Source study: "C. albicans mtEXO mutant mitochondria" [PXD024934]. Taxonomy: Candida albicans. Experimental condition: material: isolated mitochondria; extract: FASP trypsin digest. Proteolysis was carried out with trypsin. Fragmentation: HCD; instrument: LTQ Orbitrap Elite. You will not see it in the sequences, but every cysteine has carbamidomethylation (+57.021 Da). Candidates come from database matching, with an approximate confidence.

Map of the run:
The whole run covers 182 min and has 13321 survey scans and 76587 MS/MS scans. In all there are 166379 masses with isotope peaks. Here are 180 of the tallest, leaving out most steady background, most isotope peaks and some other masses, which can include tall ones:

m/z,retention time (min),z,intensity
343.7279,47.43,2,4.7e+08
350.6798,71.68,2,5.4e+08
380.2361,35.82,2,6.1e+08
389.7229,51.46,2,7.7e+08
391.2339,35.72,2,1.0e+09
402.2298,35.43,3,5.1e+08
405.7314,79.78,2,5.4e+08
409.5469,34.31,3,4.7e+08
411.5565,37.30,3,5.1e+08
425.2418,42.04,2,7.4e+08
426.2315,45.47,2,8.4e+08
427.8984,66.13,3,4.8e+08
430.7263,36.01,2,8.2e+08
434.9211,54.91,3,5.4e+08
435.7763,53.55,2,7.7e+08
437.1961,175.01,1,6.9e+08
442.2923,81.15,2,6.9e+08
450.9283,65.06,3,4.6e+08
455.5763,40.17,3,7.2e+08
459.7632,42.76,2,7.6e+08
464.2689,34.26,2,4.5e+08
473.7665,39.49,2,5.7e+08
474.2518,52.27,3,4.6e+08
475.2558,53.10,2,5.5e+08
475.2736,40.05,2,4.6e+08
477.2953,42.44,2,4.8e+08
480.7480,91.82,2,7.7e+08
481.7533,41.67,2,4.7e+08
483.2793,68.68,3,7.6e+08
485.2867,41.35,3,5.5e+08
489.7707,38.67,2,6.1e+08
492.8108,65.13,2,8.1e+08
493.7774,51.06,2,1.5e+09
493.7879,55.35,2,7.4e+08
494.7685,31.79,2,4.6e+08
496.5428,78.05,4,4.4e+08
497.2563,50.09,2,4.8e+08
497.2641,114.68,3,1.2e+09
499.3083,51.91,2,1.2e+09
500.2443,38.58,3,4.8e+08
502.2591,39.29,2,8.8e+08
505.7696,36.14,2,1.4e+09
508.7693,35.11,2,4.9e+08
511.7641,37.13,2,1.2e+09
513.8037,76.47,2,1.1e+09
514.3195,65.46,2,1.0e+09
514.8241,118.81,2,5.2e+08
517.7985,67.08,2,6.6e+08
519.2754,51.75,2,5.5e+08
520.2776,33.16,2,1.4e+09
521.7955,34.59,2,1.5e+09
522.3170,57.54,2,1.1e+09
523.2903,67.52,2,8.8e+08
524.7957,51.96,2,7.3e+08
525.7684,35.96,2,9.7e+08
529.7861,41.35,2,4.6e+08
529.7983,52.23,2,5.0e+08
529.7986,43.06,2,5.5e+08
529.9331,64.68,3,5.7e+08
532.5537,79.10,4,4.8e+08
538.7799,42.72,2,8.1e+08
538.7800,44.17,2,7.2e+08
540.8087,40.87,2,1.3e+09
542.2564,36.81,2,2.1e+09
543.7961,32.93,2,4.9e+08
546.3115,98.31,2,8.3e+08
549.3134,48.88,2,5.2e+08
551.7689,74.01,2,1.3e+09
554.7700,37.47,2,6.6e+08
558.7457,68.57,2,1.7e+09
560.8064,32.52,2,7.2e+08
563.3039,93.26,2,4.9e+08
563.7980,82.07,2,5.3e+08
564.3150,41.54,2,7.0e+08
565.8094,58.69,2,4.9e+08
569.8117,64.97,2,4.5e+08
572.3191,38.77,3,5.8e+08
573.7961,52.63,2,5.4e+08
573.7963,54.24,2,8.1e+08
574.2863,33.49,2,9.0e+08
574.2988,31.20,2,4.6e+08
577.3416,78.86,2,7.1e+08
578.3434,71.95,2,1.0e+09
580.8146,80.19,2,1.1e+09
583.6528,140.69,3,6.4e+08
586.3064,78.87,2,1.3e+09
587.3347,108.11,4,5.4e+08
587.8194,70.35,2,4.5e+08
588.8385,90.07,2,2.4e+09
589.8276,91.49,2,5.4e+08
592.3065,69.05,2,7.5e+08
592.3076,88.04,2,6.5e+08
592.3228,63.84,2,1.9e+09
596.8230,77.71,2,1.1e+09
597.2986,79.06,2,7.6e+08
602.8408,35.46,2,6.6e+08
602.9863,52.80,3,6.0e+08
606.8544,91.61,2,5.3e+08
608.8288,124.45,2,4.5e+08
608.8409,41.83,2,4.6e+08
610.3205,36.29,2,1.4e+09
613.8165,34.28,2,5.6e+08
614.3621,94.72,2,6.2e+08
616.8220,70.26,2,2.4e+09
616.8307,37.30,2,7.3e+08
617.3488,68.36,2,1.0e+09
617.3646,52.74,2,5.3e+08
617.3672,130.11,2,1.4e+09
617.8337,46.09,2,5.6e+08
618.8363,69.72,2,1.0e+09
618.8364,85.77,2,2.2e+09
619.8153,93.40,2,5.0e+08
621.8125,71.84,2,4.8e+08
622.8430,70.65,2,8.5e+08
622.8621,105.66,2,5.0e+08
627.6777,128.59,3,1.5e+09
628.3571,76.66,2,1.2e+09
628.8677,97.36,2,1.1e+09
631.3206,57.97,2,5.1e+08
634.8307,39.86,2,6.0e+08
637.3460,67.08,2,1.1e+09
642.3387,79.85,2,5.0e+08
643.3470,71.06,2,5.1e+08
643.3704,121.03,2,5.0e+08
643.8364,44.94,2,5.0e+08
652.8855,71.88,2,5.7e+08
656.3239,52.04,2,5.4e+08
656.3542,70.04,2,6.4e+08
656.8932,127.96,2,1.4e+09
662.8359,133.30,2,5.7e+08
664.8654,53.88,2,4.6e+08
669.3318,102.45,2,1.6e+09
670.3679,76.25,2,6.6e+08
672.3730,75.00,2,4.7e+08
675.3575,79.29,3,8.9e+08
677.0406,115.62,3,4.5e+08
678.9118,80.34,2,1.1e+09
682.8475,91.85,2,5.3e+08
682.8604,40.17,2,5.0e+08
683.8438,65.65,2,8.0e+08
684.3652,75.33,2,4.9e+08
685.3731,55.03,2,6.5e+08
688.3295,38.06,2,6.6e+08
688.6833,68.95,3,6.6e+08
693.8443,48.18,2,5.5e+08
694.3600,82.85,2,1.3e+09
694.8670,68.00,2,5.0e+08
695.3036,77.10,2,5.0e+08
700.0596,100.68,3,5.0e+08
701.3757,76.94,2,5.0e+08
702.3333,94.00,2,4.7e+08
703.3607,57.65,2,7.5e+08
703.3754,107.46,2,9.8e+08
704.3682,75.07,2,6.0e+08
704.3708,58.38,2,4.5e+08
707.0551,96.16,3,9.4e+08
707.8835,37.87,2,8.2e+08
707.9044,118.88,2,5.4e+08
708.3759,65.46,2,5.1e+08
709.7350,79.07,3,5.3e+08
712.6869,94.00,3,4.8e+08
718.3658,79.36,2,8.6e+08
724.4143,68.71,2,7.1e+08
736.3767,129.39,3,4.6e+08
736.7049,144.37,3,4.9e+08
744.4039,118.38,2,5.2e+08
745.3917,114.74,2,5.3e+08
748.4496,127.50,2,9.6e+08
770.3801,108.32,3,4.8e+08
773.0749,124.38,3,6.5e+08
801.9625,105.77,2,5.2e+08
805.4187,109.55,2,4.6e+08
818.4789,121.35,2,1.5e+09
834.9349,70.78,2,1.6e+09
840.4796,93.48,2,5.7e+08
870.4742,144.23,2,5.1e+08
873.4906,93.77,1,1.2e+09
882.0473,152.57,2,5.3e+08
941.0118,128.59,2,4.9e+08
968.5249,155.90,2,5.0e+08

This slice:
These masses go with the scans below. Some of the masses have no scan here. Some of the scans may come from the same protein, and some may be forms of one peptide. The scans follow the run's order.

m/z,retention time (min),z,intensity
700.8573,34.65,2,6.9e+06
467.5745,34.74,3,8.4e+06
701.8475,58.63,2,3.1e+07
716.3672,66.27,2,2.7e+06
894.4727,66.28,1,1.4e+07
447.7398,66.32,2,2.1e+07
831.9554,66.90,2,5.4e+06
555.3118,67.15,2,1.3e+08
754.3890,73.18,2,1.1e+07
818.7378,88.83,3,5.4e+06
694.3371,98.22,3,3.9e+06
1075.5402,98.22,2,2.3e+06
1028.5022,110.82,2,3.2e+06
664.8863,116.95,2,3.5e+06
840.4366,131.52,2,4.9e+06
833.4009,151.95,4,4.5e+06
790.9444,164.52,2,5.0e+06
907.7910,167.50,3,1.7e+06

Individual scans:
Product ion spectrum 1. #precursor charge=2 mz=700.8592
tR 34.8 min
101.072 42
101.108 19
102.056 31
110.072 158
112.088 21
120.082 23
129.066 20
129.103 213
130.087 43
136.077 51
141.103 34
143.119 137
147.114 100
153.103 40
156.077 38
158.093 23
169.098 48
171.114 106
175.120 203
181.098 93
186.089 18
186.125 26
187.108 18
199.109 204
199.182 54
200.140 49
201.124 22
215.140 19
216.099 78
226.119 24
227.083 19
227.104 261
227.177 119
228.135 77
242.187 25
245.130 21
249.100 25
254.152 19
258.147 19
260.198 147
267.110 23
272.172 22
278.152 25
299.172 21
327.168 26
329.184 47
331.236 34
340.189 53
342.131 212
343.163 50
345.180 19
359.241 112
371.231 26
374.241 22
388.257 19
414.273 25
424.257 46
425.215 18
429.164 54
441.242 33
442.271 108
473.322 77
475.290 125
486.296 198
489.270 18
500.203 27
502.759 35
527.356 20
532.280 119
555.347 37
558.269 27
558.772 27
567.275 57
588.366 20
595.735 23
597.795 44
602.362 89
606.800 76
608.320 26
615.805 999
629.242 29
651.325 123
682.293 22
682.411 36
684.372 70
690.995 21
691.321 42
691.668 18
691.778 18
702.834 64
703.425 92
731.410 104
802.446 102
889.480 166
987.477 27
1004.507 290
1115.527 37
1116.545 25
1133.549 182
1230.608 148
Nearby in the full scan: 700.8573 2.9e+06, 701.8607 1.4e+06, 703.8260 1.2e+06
Call: VAPEDSAEEGLKR (99%)
Labelled peaks: 175.120 (y1), 473.322 (y4), 602.362 (y5), 731.410 (y6), 802.446 (y7), 889.480 (y8), 1004.507 (y9), 502.759 (y9(2+)), 1133.549 (y10), 567.275 (y10(2+)), 1230.608 (y11), 615.805 (y11(2+)), 651.325 (y12(2+)), 171.114 (b2), 158.093 (y1-NH3), 987.477 (y9-NH3), 558.269 (y10-H2O(2+)), 606.800 (y11-H2O(2+)), 153.103 (b2-H2O), 143.119 (a2), 141.103 (AP-CO internal), 169.098 (AP internal), 199.109 (PE-CO internal), 227.104 (PE internal), 242.187 (LK internal), 342.131 (PED internal), 429.164 (PEDS internal), 500.203 (PEDSA internal), 629.242 (PEDSAE internal), 101.108 (imm(K)), 102.056 (imm(E)), 112.088 (imm(R-NH3)), 558.772 (y10-H2O(2+) isotope)

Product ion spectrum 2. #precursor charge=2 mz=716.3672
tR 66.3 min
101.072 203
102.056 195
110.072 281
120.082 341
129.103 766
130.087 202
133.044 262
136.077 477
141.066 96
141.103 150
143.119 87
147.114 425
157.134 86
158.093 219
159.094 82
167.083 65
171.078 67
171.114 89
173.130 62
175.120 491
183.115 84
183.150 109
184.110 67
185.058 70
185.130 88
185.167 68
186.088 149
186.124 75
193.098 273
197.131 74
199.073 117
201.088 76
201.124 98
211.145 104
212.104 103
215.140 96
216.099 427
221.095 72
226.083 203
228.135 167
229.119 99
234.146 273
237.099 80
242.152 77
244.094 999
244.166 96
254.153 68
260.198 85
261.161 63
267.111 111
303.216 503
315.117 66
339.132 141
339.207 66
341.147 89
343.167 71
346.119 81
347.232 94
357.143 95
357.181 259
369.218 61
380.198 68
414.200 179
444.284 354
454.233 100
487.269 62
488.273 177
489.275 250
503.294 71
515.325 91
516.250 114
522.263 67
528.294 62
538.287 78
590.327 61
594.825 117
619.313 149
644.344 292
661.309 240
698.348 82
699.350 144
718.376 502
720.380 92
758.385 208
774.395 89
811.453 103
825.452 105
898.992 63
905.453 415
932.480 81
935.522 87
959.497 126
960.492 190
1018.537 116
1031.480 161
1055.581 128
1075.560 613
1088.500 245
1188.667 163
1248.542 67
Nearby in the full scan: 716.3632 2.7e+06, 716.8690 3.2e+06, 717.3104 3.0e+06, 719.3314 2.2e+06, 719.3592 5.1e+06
Call: NEIGLFNPEDKR (99%)
Labelled peaks: 175.120 (y1), 303.216 (y2), 644.344 (y5), 758.385 (y6), 905.453 (y7), 1018.537 (y8), 1075.560 (y9), 538.287 (y9(2+)), 594.825 (y10(2+)), 244.094 (b2), 357.181 (b3), 414.200 (b4), 158.093 (y1-NH3), 226.083 (b2-H2O), 216.099 (a2), 341.147 (NPE internal), 102.056 (imm(E)), 120.082 (imm(F))

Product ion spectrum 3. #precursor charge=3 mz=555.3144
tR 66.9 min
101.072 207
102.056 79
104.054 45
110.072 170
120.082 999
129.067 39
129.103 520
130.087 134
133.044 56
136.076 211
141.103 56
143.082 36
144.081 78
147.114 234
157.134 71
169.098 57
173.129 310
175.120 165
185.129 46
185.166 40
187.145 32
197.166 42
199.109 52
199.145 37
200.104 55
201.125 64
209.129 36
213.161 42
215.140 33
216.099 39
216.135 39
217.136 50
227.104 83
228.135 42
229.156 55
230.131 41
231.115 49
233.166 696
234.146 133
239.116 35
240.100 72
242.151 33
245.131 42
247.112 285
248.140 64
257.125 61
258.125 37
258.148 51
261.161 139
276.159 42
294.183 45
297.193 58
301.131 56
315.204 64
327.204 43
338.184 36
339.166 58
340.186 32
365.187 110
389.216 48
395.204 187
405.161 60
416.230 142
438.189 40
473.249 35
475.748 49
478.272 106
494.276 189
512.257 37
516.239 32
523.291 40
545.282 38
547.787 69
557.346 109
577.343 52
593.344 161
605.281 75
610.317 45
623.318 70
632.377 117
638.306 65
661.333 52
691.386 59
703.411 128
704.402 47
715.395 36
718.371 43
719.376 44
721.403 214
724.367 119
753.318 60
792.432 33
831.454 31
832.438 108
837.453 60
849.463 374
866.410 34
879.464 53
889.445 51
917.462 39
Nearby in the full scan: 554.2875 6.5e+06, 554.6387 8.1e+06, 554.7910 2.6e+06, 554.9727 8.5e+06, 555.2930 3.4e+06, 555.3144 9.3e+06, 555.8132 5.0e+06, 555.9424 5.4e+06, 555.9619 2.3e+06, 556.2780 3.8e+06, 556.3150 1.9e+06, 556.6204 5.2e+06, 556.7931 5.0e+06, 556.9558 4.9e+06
Call: FIKPAPESTNVLMSK isolated at M+2 (90%)
Labelled peaks: 147.114 (y1), 234.146 (y2), 365.187 (y3), 478.272 (y4), 577.343 (y5), 691.386 (y6), 792.432 (y7), 879.464 (y8), 261.161 (b2), 557.346 (b5), 129.103 (y1-H2O), 130.087 (y1-NH3), 216.135 (y2-H2O), 233.166 (a2), 831.454 (precursor(2+)), 297.193 (KPA internal), 327.204 (NVL internal), 102.056 (imm(E)), 104.054 (imm(M)), 120.082 (imm(F))

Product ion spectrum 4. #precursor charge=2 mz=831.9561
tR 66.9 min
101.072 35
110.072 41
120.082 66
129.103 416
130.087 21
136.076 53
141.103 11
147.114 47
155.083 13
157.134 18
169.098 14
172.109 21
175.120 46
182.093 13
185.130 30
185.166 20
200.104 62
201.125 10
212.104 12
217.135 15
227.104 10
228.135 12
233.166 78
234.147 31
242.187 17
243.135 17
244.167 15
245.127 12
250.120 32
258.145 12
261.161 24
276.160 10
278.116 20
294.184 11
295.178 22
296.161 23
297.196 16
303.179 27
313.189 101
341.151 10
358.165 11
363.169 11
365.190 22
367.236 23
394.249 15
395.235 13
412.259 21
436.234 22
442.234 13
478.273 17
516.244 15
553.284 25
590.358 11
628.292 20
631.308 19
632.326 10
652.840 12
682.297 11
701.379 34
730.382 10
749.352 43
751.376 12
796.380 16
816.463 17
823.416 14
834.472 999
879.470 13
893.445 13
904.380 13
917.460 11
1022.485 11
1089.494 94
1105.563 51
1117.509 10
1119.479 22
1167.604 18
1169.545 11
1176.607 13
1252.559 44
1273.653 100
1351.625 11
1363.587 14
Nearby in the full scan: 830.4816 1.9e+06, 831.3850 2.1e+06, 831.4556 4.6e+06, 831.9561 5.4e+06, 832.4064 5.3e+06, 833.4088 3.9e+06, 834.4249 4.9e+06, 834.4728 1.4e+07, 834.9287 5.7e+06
Call: FIKPAPESTNVLMSK isolated at M+1 (99%)
Labelled peaks: 147.114 (y1), 234.147 (y2), 365.190 (y3), 478.273 (y4), 879.470 (y8), 1105.563 (y10), 553.284 (y10(2+)), 1176.607 (y11), 1273.653 (y12), 701.379 (y13(2+)), 261.161 (b2), 129.103 (y1-H2O), 130.087 (y1-NH3), 1167.604 (b11-NH3), 233.166 (a2), 120.082 (imm(F))

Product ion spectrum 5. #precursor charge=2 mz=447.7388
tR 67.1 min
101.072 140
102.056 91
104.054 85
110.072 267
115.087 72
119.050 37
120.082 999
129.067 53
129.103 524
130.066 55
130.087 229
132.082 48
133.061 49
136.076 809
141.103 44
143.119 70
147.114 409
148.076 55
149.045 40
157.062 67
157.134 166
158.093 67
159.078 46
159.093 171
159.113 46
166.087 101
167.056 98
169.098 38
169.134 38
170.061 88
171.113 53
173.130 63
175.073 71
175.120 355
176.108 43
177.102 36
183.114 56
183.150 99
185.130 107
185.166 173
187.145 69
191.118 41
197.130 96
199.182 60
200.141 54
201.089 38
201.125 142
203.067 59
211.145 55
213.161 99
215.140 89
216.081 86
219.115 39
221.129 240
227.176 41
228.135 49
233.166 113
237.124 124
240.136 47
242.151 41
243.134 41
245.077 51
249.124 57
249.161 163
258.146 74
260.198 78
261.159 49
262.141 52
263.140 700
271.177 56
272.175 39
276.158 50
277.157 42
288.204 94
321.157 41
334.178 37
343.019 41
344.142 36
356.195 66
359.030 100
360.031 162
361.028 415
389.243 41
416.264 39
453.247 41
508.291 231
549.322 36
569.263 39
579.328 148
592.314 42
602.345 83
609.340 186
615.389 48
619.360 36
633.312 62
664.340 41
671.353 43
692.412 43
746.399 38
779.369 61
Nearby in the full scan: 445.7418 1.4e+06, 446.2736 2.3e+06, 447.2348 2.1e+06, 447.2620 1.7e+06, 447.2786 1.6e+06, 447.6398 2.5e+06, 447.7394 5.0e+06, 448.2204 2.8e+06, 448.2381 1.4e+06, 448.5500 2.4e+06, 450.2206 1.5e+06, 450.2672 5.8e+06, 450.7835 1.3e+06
Call: SDLAGYLR (98%)
Labelled peaks: 175.120 (y1), 288.204 (y2), 508.291 (y4), 579.328 (y5), 692.412 (y6), 203.067 (b2), 158.093 (y1-NH3), 271.177 (y2-NH3), 175.073 (a2), 136.076 (imm(Y))

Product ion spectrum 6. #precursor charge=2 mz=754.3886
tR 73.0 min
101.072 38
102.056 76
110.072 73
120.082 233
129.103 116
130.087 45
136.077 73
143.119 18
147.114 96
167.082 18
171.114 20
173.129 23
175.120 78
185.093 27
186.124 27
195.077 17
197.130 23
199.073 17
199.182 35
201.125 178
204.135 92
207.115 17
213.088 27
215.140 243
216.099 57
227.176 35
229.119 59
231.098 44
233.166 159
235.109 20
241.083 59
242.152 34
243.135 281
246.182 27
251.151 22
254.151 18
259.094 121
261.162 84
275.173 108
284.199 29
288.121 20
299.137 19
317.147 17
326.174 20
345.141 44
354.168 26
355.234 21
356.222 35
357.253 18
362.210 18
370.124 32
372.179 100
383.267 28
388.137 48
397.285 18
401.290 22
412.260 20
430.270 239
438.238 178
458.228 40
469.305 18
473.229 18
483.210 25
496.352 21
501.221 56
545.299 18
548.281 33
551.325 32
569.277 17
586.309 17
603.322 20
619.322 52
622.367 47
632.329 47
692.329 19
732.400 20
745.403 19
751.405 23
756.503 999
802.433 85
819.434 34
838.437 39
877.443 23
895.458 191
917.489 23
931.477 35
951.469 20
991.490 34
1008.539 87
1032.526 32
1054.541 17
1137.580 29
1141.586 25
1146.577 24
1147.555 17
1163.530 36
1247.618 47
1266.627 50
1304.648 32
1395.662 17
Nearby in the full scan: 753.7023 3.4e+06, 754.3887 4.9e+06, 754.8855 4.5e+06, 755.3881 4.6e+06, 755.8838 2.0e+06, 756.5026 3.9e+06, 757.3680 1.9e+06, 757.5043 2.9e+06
Call: LFTNTEGLSDPSVK (99%)
Labelled peaks: 147.114 (y1), 246.182 (y2), 430.270 (y4), 545.299 (y5), 632.329 (y6), 802.433 (y8), 931.477 (y9), 1032.526 (y10), 1146.577 (y11), 1247.618 (y12), 261.162 (b2), 362.210 (b3), 129.103 (y1-H2O), 130.087 (y1-NH3), 412.260 (y4-H2O), 233.166 (a2), 288.121 (TEG internal), 299.137 (TNT-H2O internal), 317.147 (TNT internal), 345.141 (NTE internal), 102.056 (imm(E)), 120.082 (imm(F))

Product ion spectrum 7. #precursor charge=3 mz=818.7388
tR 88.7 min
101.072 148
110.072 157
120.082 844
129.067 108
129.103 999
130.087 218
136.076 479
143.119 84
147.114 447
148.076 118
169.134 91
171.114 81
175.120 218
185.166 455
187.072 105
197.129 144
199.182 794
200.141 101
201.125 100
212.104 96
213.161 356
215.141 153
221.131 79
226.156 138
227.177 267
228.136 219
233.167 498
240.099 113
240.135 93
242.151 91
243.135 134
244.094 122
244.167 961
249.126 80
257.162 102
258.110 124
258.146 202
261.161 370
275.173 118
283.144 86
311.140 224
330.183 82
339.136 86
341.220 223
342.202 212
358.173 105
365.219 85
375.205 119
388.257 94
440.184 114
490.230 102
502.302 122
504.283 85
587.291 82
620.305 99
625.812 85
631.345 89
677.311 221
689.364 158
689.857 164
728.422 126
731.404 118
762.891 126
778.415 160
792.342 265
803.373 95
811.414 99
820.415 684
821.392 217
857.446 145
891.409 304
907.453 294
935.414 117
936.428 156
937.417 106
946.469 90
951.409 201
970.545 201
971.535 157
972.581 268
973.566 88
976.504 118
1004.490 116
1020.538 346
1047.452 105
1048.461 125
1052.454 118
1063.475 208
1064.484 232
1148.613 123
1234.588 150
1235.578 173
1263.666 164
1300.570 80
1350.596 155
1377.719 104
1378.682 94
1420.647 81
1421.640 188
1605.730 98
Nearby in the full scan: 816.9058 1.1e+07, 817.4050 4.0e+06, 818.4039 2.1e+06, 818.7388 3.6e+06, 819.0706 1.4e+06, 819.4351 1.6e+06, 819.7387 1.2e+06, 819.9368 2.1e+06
Call: LIDASGYKPNENFLVDGSSSDPK isolated at M+1 (90%)
Labelled peaks: 147.114 (y1), 244.167 (y2), 677.311 (y7), 792.342 (y8), 891.409 (y9), 1004.490 (y10), 1605.730 (y15), 803.373 (y15(2+)), 227.177 (b2), 342.202 (b3), 129.103 (y1-H2O), 130.087 (y1-NH3), 226.156 (y2-H2O), 199.182 (a2), 375.205 (NFL internal), 120.082 (imm(F)), 136.076 (imm(Y))

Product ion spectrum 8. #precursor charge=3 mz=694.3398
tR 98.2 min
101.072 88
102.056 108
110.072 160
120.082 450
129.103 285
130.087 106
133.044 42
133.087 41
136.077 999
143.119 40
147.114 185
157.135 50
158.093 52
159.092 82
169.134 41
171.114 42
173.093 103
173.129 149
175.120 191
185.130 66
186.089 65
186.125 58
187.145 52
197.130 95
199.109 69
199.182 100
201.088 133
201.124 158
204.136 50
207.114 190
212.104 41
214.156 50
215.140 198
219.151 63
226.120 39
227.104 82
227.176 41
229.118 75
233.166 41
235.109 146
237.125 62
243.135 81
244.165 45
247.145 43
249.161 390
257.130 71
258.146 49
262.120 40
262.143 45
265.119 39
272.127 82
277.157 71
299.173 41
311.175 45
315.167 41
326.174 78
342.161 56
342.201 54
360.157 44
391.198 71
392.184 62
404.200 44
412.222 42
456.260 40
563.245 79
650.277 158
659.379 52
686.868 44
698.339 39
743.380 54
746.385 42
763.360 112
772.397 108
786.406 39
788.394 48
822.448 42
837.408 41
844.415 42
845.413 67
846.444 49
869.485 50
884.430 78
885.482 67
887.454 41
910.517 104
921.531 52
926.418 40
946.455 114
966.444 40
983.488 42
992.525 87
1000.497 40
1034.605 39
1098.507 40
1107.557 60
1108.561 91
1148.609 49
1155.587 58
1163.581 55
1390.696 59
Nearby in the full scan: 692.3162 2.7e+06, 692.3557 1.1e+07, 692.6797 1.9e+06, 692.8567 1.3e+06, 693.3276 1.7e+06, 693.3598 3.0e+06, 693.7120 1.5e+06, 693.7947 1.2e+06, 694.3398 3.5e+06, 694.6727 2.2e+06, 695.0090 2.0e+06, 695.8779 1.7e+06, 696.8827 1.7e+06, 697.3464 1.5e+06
Call: VQHIYNEVATYLSGDTDR (99%)
Labelled peaks: 175.120 (y1), 391.198 (y3), 563.245 (y5), 650.277 (y6), 763.360 (y7), 926.418 (y8), 1098.507 (y10), 884.430 (b7), 983.488 (b8), 1155.587 (b10), 788.394 (b14(2+)), 158.093 (y1-NH3), 837.408 (b15-NH3(2+)), 258.146 (LSG internal), 101.072 (imm(Q)), 102.056 (imm(E)), 110.072 (imm(H)), 136.077 (imm(Y))

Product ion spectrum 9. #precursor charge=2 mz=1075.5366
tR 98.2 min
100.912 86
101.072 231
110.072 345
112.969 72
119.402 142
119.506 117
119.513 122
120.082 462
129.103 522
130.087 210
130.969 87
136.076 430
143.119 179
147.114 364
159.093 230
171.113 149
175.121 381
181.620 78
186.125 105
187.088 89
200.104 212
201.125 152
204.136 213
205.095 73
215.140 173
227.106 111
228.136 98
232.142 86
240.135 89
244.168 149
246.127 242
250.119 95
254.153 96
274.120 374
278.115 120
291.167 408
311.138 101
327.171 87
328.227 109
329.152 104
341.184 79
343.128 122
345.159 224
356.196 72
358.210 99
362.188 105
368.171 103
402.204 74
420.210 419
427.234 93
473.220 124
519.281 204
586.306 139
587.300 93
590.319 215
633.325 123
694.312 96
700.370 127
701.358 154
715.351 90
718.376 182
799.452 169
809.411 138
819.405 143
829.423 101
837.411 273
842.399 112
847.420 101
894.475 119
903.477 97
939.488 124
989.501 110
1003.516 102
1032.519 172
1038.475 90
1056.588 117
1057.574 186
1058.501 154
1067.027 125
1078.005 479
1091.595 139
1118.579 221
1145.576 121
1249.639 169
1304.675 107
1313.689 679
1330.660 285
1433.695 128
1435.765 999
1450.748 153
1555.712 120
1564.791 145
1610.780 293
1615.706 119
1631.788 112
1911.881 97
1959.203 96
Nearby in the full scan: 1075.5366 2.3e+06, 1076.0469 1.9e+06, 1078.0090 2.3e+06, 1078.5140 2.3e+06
Call: SWAQLNHPAIWQQAVESGK (90%)
Labelled peaks: 147.114 (y1), 204.136 (y2), 291.167 (y3), 420.210 (y4), 519.281 (y5), 590.319 (y6), 718.376 (y7), 1032.519 (y9), 1313.689 (y12), 1450.748 (y13), 1564.791 (y14), 903.477 (y16(2+)), 274.120 (b2), 345.159 (b3), 473.220 (b4), 586.306 (b5), 837.411 (b7), 1118.579 (b10), 1304.675 (b11), 1631.788 (b14), 129.103 (y1-H2O), 130.087 (y1-NH3), 186.125 (y2-H2O), 402.204 (y4-H2O), 700.370 (y7-H2O), 701.358 (y7-NH3), 829.423 (y8-NH3), 894.475 (y16-H2O(2+)), 819.405 (b7-H2O), 246.127 (a2), 809.411 (a7), 1067.027 (precursor-NH3(2+)), 356.196 (QLN internal), 427.234 (AQLN internal), 101.072 (imm(Q)), 110.072 (imm(H)), 159.093 (imm(W))

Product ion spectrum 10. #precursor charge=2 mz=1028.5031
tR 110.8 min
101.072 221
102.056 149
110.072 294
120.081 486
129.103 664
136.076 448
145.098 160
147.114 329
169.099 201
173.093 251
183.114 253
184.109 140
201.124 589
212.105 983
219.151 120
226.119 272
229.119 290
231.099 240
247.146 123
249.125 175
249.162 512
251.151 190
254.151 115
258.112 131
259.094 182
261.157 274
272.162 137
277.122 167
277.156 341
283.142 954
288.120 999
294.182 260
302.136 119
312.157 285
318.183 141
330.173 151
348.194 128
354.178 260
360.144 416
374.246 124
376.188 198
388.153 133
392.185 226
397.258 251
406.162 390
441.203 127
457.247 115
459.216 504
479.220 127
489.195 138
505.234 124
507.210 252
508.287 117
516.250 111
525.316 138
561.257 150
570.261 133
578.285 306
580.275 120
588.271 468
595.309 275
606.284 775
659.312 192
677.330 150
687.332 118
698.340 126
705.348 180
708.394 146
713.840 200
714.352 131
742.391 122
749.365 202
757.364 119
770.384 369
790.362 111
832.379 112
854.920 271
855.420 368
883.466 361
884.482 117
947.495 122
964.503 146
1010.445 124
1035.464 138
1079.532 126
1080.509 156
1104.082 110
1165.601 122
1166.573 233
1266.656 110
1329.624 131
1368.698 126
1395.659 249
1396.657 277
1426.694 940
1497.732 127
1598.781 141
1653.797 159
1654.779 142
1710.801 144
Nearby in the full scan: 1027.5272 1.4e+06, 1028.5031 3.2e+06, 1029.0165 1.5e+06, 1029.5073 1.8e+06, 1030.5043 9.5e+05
Call: IYAPNAPYSDQQLSDVFK (90%)
Labelled peaks: 147.114 (y1), 294.182 (y2), 595.309 (y5), 708.394 (y6), 964.503 (y8), 1079.532 (y9), 1166.573 (y10), 1329.624 (y11), 1426.694 (y12), 713.840 (y12(2+)), 1497.732 (y13), 749.365 (y13(2+)), 854.920 (y15(2+)), 277.156 (b2), 348.194 (b3), 129.103 (y1-H2O), 578.285 (y5-NH3), 947.495 (y8-NH3), 249.162 (a2), 283.142 (APN internal), 302.136 (SDV internal), 354.178 (APNA internal), 101.072 (imm(Q)), 120.081 (imm(F)), 136.076 (imm(Y)), 855.420 (y15(2+) isotope)

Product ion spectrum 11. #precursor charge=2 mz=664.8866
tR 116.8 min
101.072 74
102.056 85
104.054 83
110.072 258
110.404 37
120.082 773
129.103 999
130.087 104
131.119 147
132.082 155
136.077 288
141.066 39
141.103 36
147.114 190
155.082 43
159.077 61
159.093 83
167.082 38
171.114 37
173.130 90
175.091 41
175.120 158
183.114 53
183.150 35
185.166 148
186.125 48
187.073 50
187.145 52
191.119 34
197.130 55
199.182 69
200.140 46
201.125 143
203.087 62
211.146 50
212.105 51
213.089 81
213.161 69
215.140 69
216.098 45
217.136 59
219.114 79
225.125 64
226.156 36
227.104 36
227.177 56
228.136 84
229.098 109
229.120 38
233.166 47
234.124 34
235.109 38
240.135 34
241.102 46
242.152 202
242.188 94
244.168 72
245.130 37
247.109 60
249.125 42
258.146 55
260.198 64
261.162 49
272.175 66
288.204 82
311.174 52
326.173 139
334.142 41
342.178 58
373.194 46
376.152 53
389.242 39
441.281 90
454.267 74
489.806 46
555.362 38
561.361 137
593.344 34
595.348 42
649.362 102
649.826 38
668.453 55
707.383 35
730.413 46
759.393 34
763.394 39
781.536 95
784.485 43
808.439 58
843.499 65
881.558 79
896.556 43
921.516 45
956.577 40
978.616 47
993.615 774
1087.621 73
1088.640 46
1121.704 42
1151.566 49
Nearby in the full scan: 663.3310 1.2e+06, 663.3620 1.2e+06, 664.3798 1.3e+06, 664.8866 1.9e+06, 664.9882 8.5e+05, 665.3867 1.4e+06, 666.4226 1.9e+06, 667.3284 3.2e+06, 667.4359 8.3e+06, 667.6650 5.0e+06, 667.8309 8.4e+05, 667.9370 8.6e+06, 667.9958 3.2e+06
Call: IQMLLNNLIEK (90%)
Labelled peaks: 147.114 (y1), 389.242 (y3), 730.413 (y6), 843.499 (y7), 956.577 (y8), 1087.621 (y9), 242.152 (b2), 373.194 (b3), 129.103 (y1-H2O), 130.087 (y1-NH3), 258.146 (y2-H2O), 225.125 (b2-NH3), 101.072 (imm(Q)), 102.056 (imm(E)), 104.054 (imm(M))

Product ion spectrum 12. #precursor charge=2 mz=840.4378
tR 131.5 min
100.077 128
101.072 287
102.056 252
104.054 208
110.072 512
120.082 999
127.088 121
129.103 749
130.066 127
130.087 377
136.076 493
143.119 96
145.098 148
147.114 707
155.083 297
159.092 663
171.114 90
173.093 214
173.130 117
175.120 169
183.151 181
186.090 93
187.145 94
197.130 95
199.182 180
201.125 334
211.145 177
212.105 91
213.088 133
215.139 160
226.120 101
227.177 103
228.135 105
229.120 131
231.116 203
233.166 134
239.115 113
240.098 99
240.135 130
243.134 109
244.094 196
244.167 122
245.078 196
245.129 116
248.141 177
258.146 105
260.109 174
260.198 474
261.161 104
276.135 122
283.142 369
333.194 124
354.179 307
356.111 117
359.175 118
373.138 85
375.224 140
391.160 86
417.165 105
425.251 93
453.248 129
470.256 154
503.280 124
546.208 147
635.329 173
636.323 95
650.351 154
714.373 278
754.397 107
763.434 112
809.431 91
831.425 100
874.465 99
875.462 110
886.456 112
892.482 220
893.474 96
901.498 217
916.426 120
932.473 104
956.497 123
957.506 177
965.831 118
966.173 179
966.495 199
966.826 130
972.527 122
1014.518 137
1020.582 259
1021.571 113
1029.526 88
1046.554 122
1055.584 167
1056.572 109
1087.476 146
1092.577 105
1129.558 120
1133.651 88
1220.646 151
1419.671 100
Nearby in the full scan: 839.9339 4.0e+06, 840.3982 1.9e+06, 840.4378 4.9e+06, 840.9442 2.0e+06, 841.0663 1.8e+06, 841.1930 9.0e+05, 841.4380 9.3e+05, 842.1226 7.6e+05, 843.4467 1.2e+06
Call: ATEDELKELFQDLK isolated at M+1 (99%)
Labelled peaks: 147.114 (y1), 260.198 (y2), 375.224 (y3), 503.280 (y4), 650.351 (y5), 763.434 (y6), 892.482 (y7), 1020.582 (y8), 1133.651 (y9), 173.093 (b2), 417.165 (b4), 546.208 (b5), 916.426 (b8), 1029.526 (b9), 1419.671 (b12), 129.103 (y1-H2O), 130.087 (y1-NH3), 874.465 (y7-H2O), 875.462 (y7-NH3), 155.083 (b2-H2O), 145.098 (a2), 831.425 (precursor-NH3(2+)), 391.160 (FQD internal), 101.072 (imm(Q)), 102.056 (imm(E)), 120.082 (imm(F))

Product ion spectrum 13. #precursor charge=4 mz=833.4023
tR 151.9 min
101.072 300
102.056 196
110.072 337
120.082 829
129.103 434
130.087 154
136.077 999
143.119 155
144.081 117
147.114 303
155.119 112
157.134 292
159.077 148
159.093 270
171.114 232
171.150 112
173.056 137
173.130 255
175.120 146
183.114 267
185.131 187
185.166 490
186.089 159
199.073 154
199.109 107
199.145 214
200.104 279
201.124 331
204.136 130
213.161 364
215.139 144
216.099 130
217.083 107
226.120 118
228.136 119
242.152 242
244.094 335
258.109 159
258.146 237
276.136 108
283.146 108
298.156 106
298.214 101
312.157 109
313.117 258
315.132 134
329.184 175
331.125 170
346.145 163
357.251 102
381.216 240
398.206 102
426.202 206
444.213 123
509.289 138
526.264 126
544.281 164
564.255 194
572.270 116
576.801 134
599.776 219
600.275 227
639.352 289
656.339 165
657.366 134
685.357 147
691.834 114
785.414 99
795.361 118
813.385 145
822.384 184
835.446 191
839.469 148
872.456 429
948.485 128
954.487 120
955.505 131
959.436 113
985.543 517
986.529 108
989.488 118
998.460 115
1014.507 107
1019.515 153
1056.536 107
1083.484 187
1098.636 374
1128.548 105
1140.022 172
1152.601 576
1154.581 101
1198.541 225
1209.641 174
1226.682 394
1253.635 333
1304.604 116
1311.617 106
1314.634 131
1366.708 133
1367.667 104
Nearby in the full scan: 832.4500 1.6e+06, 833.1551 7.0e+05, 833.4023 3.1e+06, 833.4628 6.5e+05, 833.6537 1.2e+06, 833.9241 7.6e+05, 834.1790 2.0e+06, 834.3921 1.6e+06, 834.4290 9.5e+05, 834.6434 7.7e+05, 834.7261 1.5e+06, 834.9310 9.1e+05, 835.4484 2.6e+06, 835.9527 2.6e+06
Call: LVAQYFSEILYDNTNHIEEEVTEDDKSK isolated at M+1 (60%)
Labelled peaks: 147.114 (y1), 822.384 (y7), 1083.484 (y18(2+)), 1140.022 (y19(2+)), 1304.604 (y22(2+)), 213.161 (b2), 129.103 (y1-H2O), 130.087 (y1-NH3), 185.166 (a2), 313.117 (DNT-H2O internal), 331.125 (DNT internal), 101.072 (imm(Q)), 102.056 (imm(E)), 110.072 (imm(H)), 120.082 (imm(F)), 136.077 (imm(Y))

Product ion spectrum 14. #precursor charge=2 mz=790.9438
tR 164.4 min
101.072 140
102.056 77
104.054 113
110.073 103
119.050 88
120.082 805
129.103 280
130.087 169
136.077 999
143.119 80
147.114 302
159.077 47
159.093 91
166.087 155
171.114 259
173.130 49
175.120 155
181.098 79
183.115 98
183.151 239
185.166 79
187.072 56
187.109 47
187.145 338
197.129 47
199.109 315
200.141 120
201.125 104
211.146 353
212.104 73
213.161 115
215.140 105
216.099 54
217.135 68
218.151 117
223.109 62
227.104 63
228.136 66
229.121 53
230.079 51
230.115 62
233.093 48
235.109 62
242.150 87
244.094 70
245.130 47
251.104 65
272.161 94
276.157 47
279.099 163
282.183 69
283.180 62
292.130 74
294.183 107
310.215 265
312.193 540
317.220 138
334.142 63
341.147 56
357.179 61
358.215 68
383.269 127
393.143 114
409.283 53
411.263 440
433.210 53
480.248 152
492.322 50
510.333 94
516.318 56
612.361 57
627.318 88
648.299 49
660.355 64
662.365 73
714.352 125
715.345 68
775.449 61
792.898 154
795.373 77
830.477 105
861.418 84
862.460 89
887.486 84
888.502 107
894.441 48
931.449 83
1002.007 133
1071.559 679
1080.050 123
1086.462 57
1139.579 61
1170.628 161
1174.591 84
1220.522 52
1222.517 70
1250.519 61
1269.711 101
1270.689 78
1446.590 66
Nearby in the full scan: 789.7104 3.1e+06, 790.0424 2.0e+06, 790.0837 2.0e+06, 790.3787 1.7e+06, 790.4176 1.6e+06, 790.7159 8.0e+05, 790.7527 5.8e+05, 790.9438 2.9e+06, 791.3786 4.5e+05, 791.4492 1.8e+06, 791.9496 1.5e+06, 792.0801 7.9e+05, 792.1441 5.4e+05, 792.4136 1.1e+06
Call: TPIVVPLFSFGFEK (99%)
Labelled peaks: 147.114 (y1), 276.157 (y2), 480.248 (y4), 627.318 (y5), 714.352 (y6), 861.418 (y7), 1071.559 (y9), 1170.628 (y10), 199.109 (b2), 312.193 (b3), 411.263 (b4), 510.333 (b5), 129.103 (y1-H2O), 130.087 (y1-NH3), 181.098 (b2-H2O), 294.183 (b3-H2O), 492.322 (b5-H2O), 171.114 (a2), 383.269 (a4), 292.130 (SFG internal), 310.215 (PIV internal), 334.142 (GFE internal), 358.215 (PLF internal), 409.283 (PIVV internal), 102.056 (imm(E)), 120.082 (imm(F))

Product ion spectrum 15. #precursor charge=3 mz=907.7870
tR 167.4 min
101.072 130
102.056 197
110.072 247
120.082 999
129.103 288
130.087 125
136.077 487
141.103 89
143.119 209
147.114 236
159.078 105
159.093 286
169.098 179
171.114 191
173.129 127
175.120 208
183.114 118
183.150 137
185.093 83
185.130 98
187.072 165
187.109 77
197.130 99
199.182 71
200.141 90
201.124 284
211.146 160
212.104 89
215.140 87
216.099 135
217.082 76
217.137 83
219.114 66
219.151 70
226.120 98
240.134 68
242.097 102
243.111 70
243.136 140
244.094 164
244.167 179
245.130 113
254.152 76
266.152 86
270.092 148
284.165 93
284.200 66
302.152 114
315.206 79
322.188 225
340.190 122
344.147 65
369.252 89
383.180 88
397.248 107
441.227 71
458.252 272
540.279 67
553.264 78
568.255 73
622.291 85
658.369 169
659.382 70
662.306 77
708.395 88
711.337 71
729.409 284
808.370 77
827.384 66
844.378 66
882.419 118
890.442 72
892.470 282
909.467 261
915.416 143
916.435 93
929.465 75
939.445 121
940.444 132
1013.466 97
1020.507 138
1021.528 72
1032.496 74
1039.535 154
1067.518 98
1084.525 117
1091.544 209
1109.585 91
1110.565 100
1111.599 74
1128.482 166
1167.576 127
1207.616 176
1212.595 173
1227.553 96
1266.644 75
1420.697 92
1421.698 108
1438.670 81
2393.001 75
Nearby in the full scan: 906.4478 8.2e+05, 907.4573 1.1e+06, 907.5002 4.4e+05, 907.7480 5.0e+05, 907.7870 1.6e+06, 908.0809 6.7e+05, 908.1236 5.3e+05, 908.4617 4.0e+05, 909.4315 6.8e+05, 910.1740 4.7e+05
Call: GLLTVMNHMSVVDDPAFYASLPWR isolated at M+2 (70%); or GLLTVMN[+0.9840]HMSVVDDPAFYASLPWR isolated at M+1 (20%)
Labelled peaks for the first candidate: 175.120 (y1), 458.252 (y3), 658.369 (y5), 892.470 (y7), 1039.535 (y8), 1110.565 (y9), 1207.616 (y10), 171.114 (b2), 284.200 (b3), 729.409 (b7), 1084.525 (b10), 441.227 (y3-NH3), 1021.528 (y8-H2O), 1067.518 (b10-NH3), 143.119 (a2), 110.072 (imm(H)), 120.082 (imm(F)), 136.077 (imm(Y)), 159.093 (imm(W))

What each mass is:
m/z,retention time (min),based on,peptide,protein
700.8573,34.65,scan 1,VAPEDSAEEGLKR,TAZ1
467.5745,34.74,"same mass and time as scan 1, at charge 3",VAPEDSAEEGLKR,TAZ1
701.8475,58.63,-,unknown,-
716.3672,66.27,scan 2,NEIGLFNPEDKR,TAZ1
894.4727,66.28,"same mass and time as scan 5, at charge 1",SDLAGYLR,TAZ1
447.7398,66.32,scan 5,SDLAGYLR,TAZ1
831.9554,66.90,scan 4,FIKPAPESTNVLMSK isolated at M+1,a variant or close relative of TAZ1
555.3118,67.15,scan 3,FIKPAPESTNVLMSK isolated at M+2,a variant or close relative of TAZ1
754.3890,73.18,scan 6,LFTNTEGLSDPSVK,TAZ1
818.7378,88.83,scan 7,LIDASGYKPNENFLVDGSSSDPK isolated at M+1,TAZ1
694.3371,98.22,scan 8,VQHIYNEVATYLSGDTDR,TAZ1
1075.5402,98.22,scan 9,SWAQLNHPAIWQQAVESGK,TAZ1
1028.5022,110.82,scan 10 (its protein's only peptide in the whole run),IYAPNAPYSDQQLSDVFK,PDS5 (rests on one peptide)
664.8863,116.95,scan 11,IQMLLNNLIEK,TAZ1
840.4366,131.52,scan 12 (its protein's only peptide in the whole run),ATEDELKELFQDLK isolated at M+1,SBP1 (rests on one peptide)
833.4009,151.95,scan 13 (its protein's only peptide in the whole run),LVAQYFSEILYDNTNHIEEEVTEDDKSK isolated at M+1 (uncertain),"PDS5, if the peptide is right (rests on one peptide)"
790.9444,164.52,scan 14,TPIVVPLFSFGFEK,TAZ1
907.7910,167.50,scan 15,GLLTVMNHMSVVDDPAFYASLPWR isolated at M+2 (uncertain),TAZ1

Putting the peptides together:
- Scans 1, 2, 3, 4, 5, 6, 7, 8, 9, 11, 14 and 15: 11 peptides of Lysophosphatidylcholine acyltransferase domain protein (TAZ1, A0A8H6BTE3) or of its close relatives.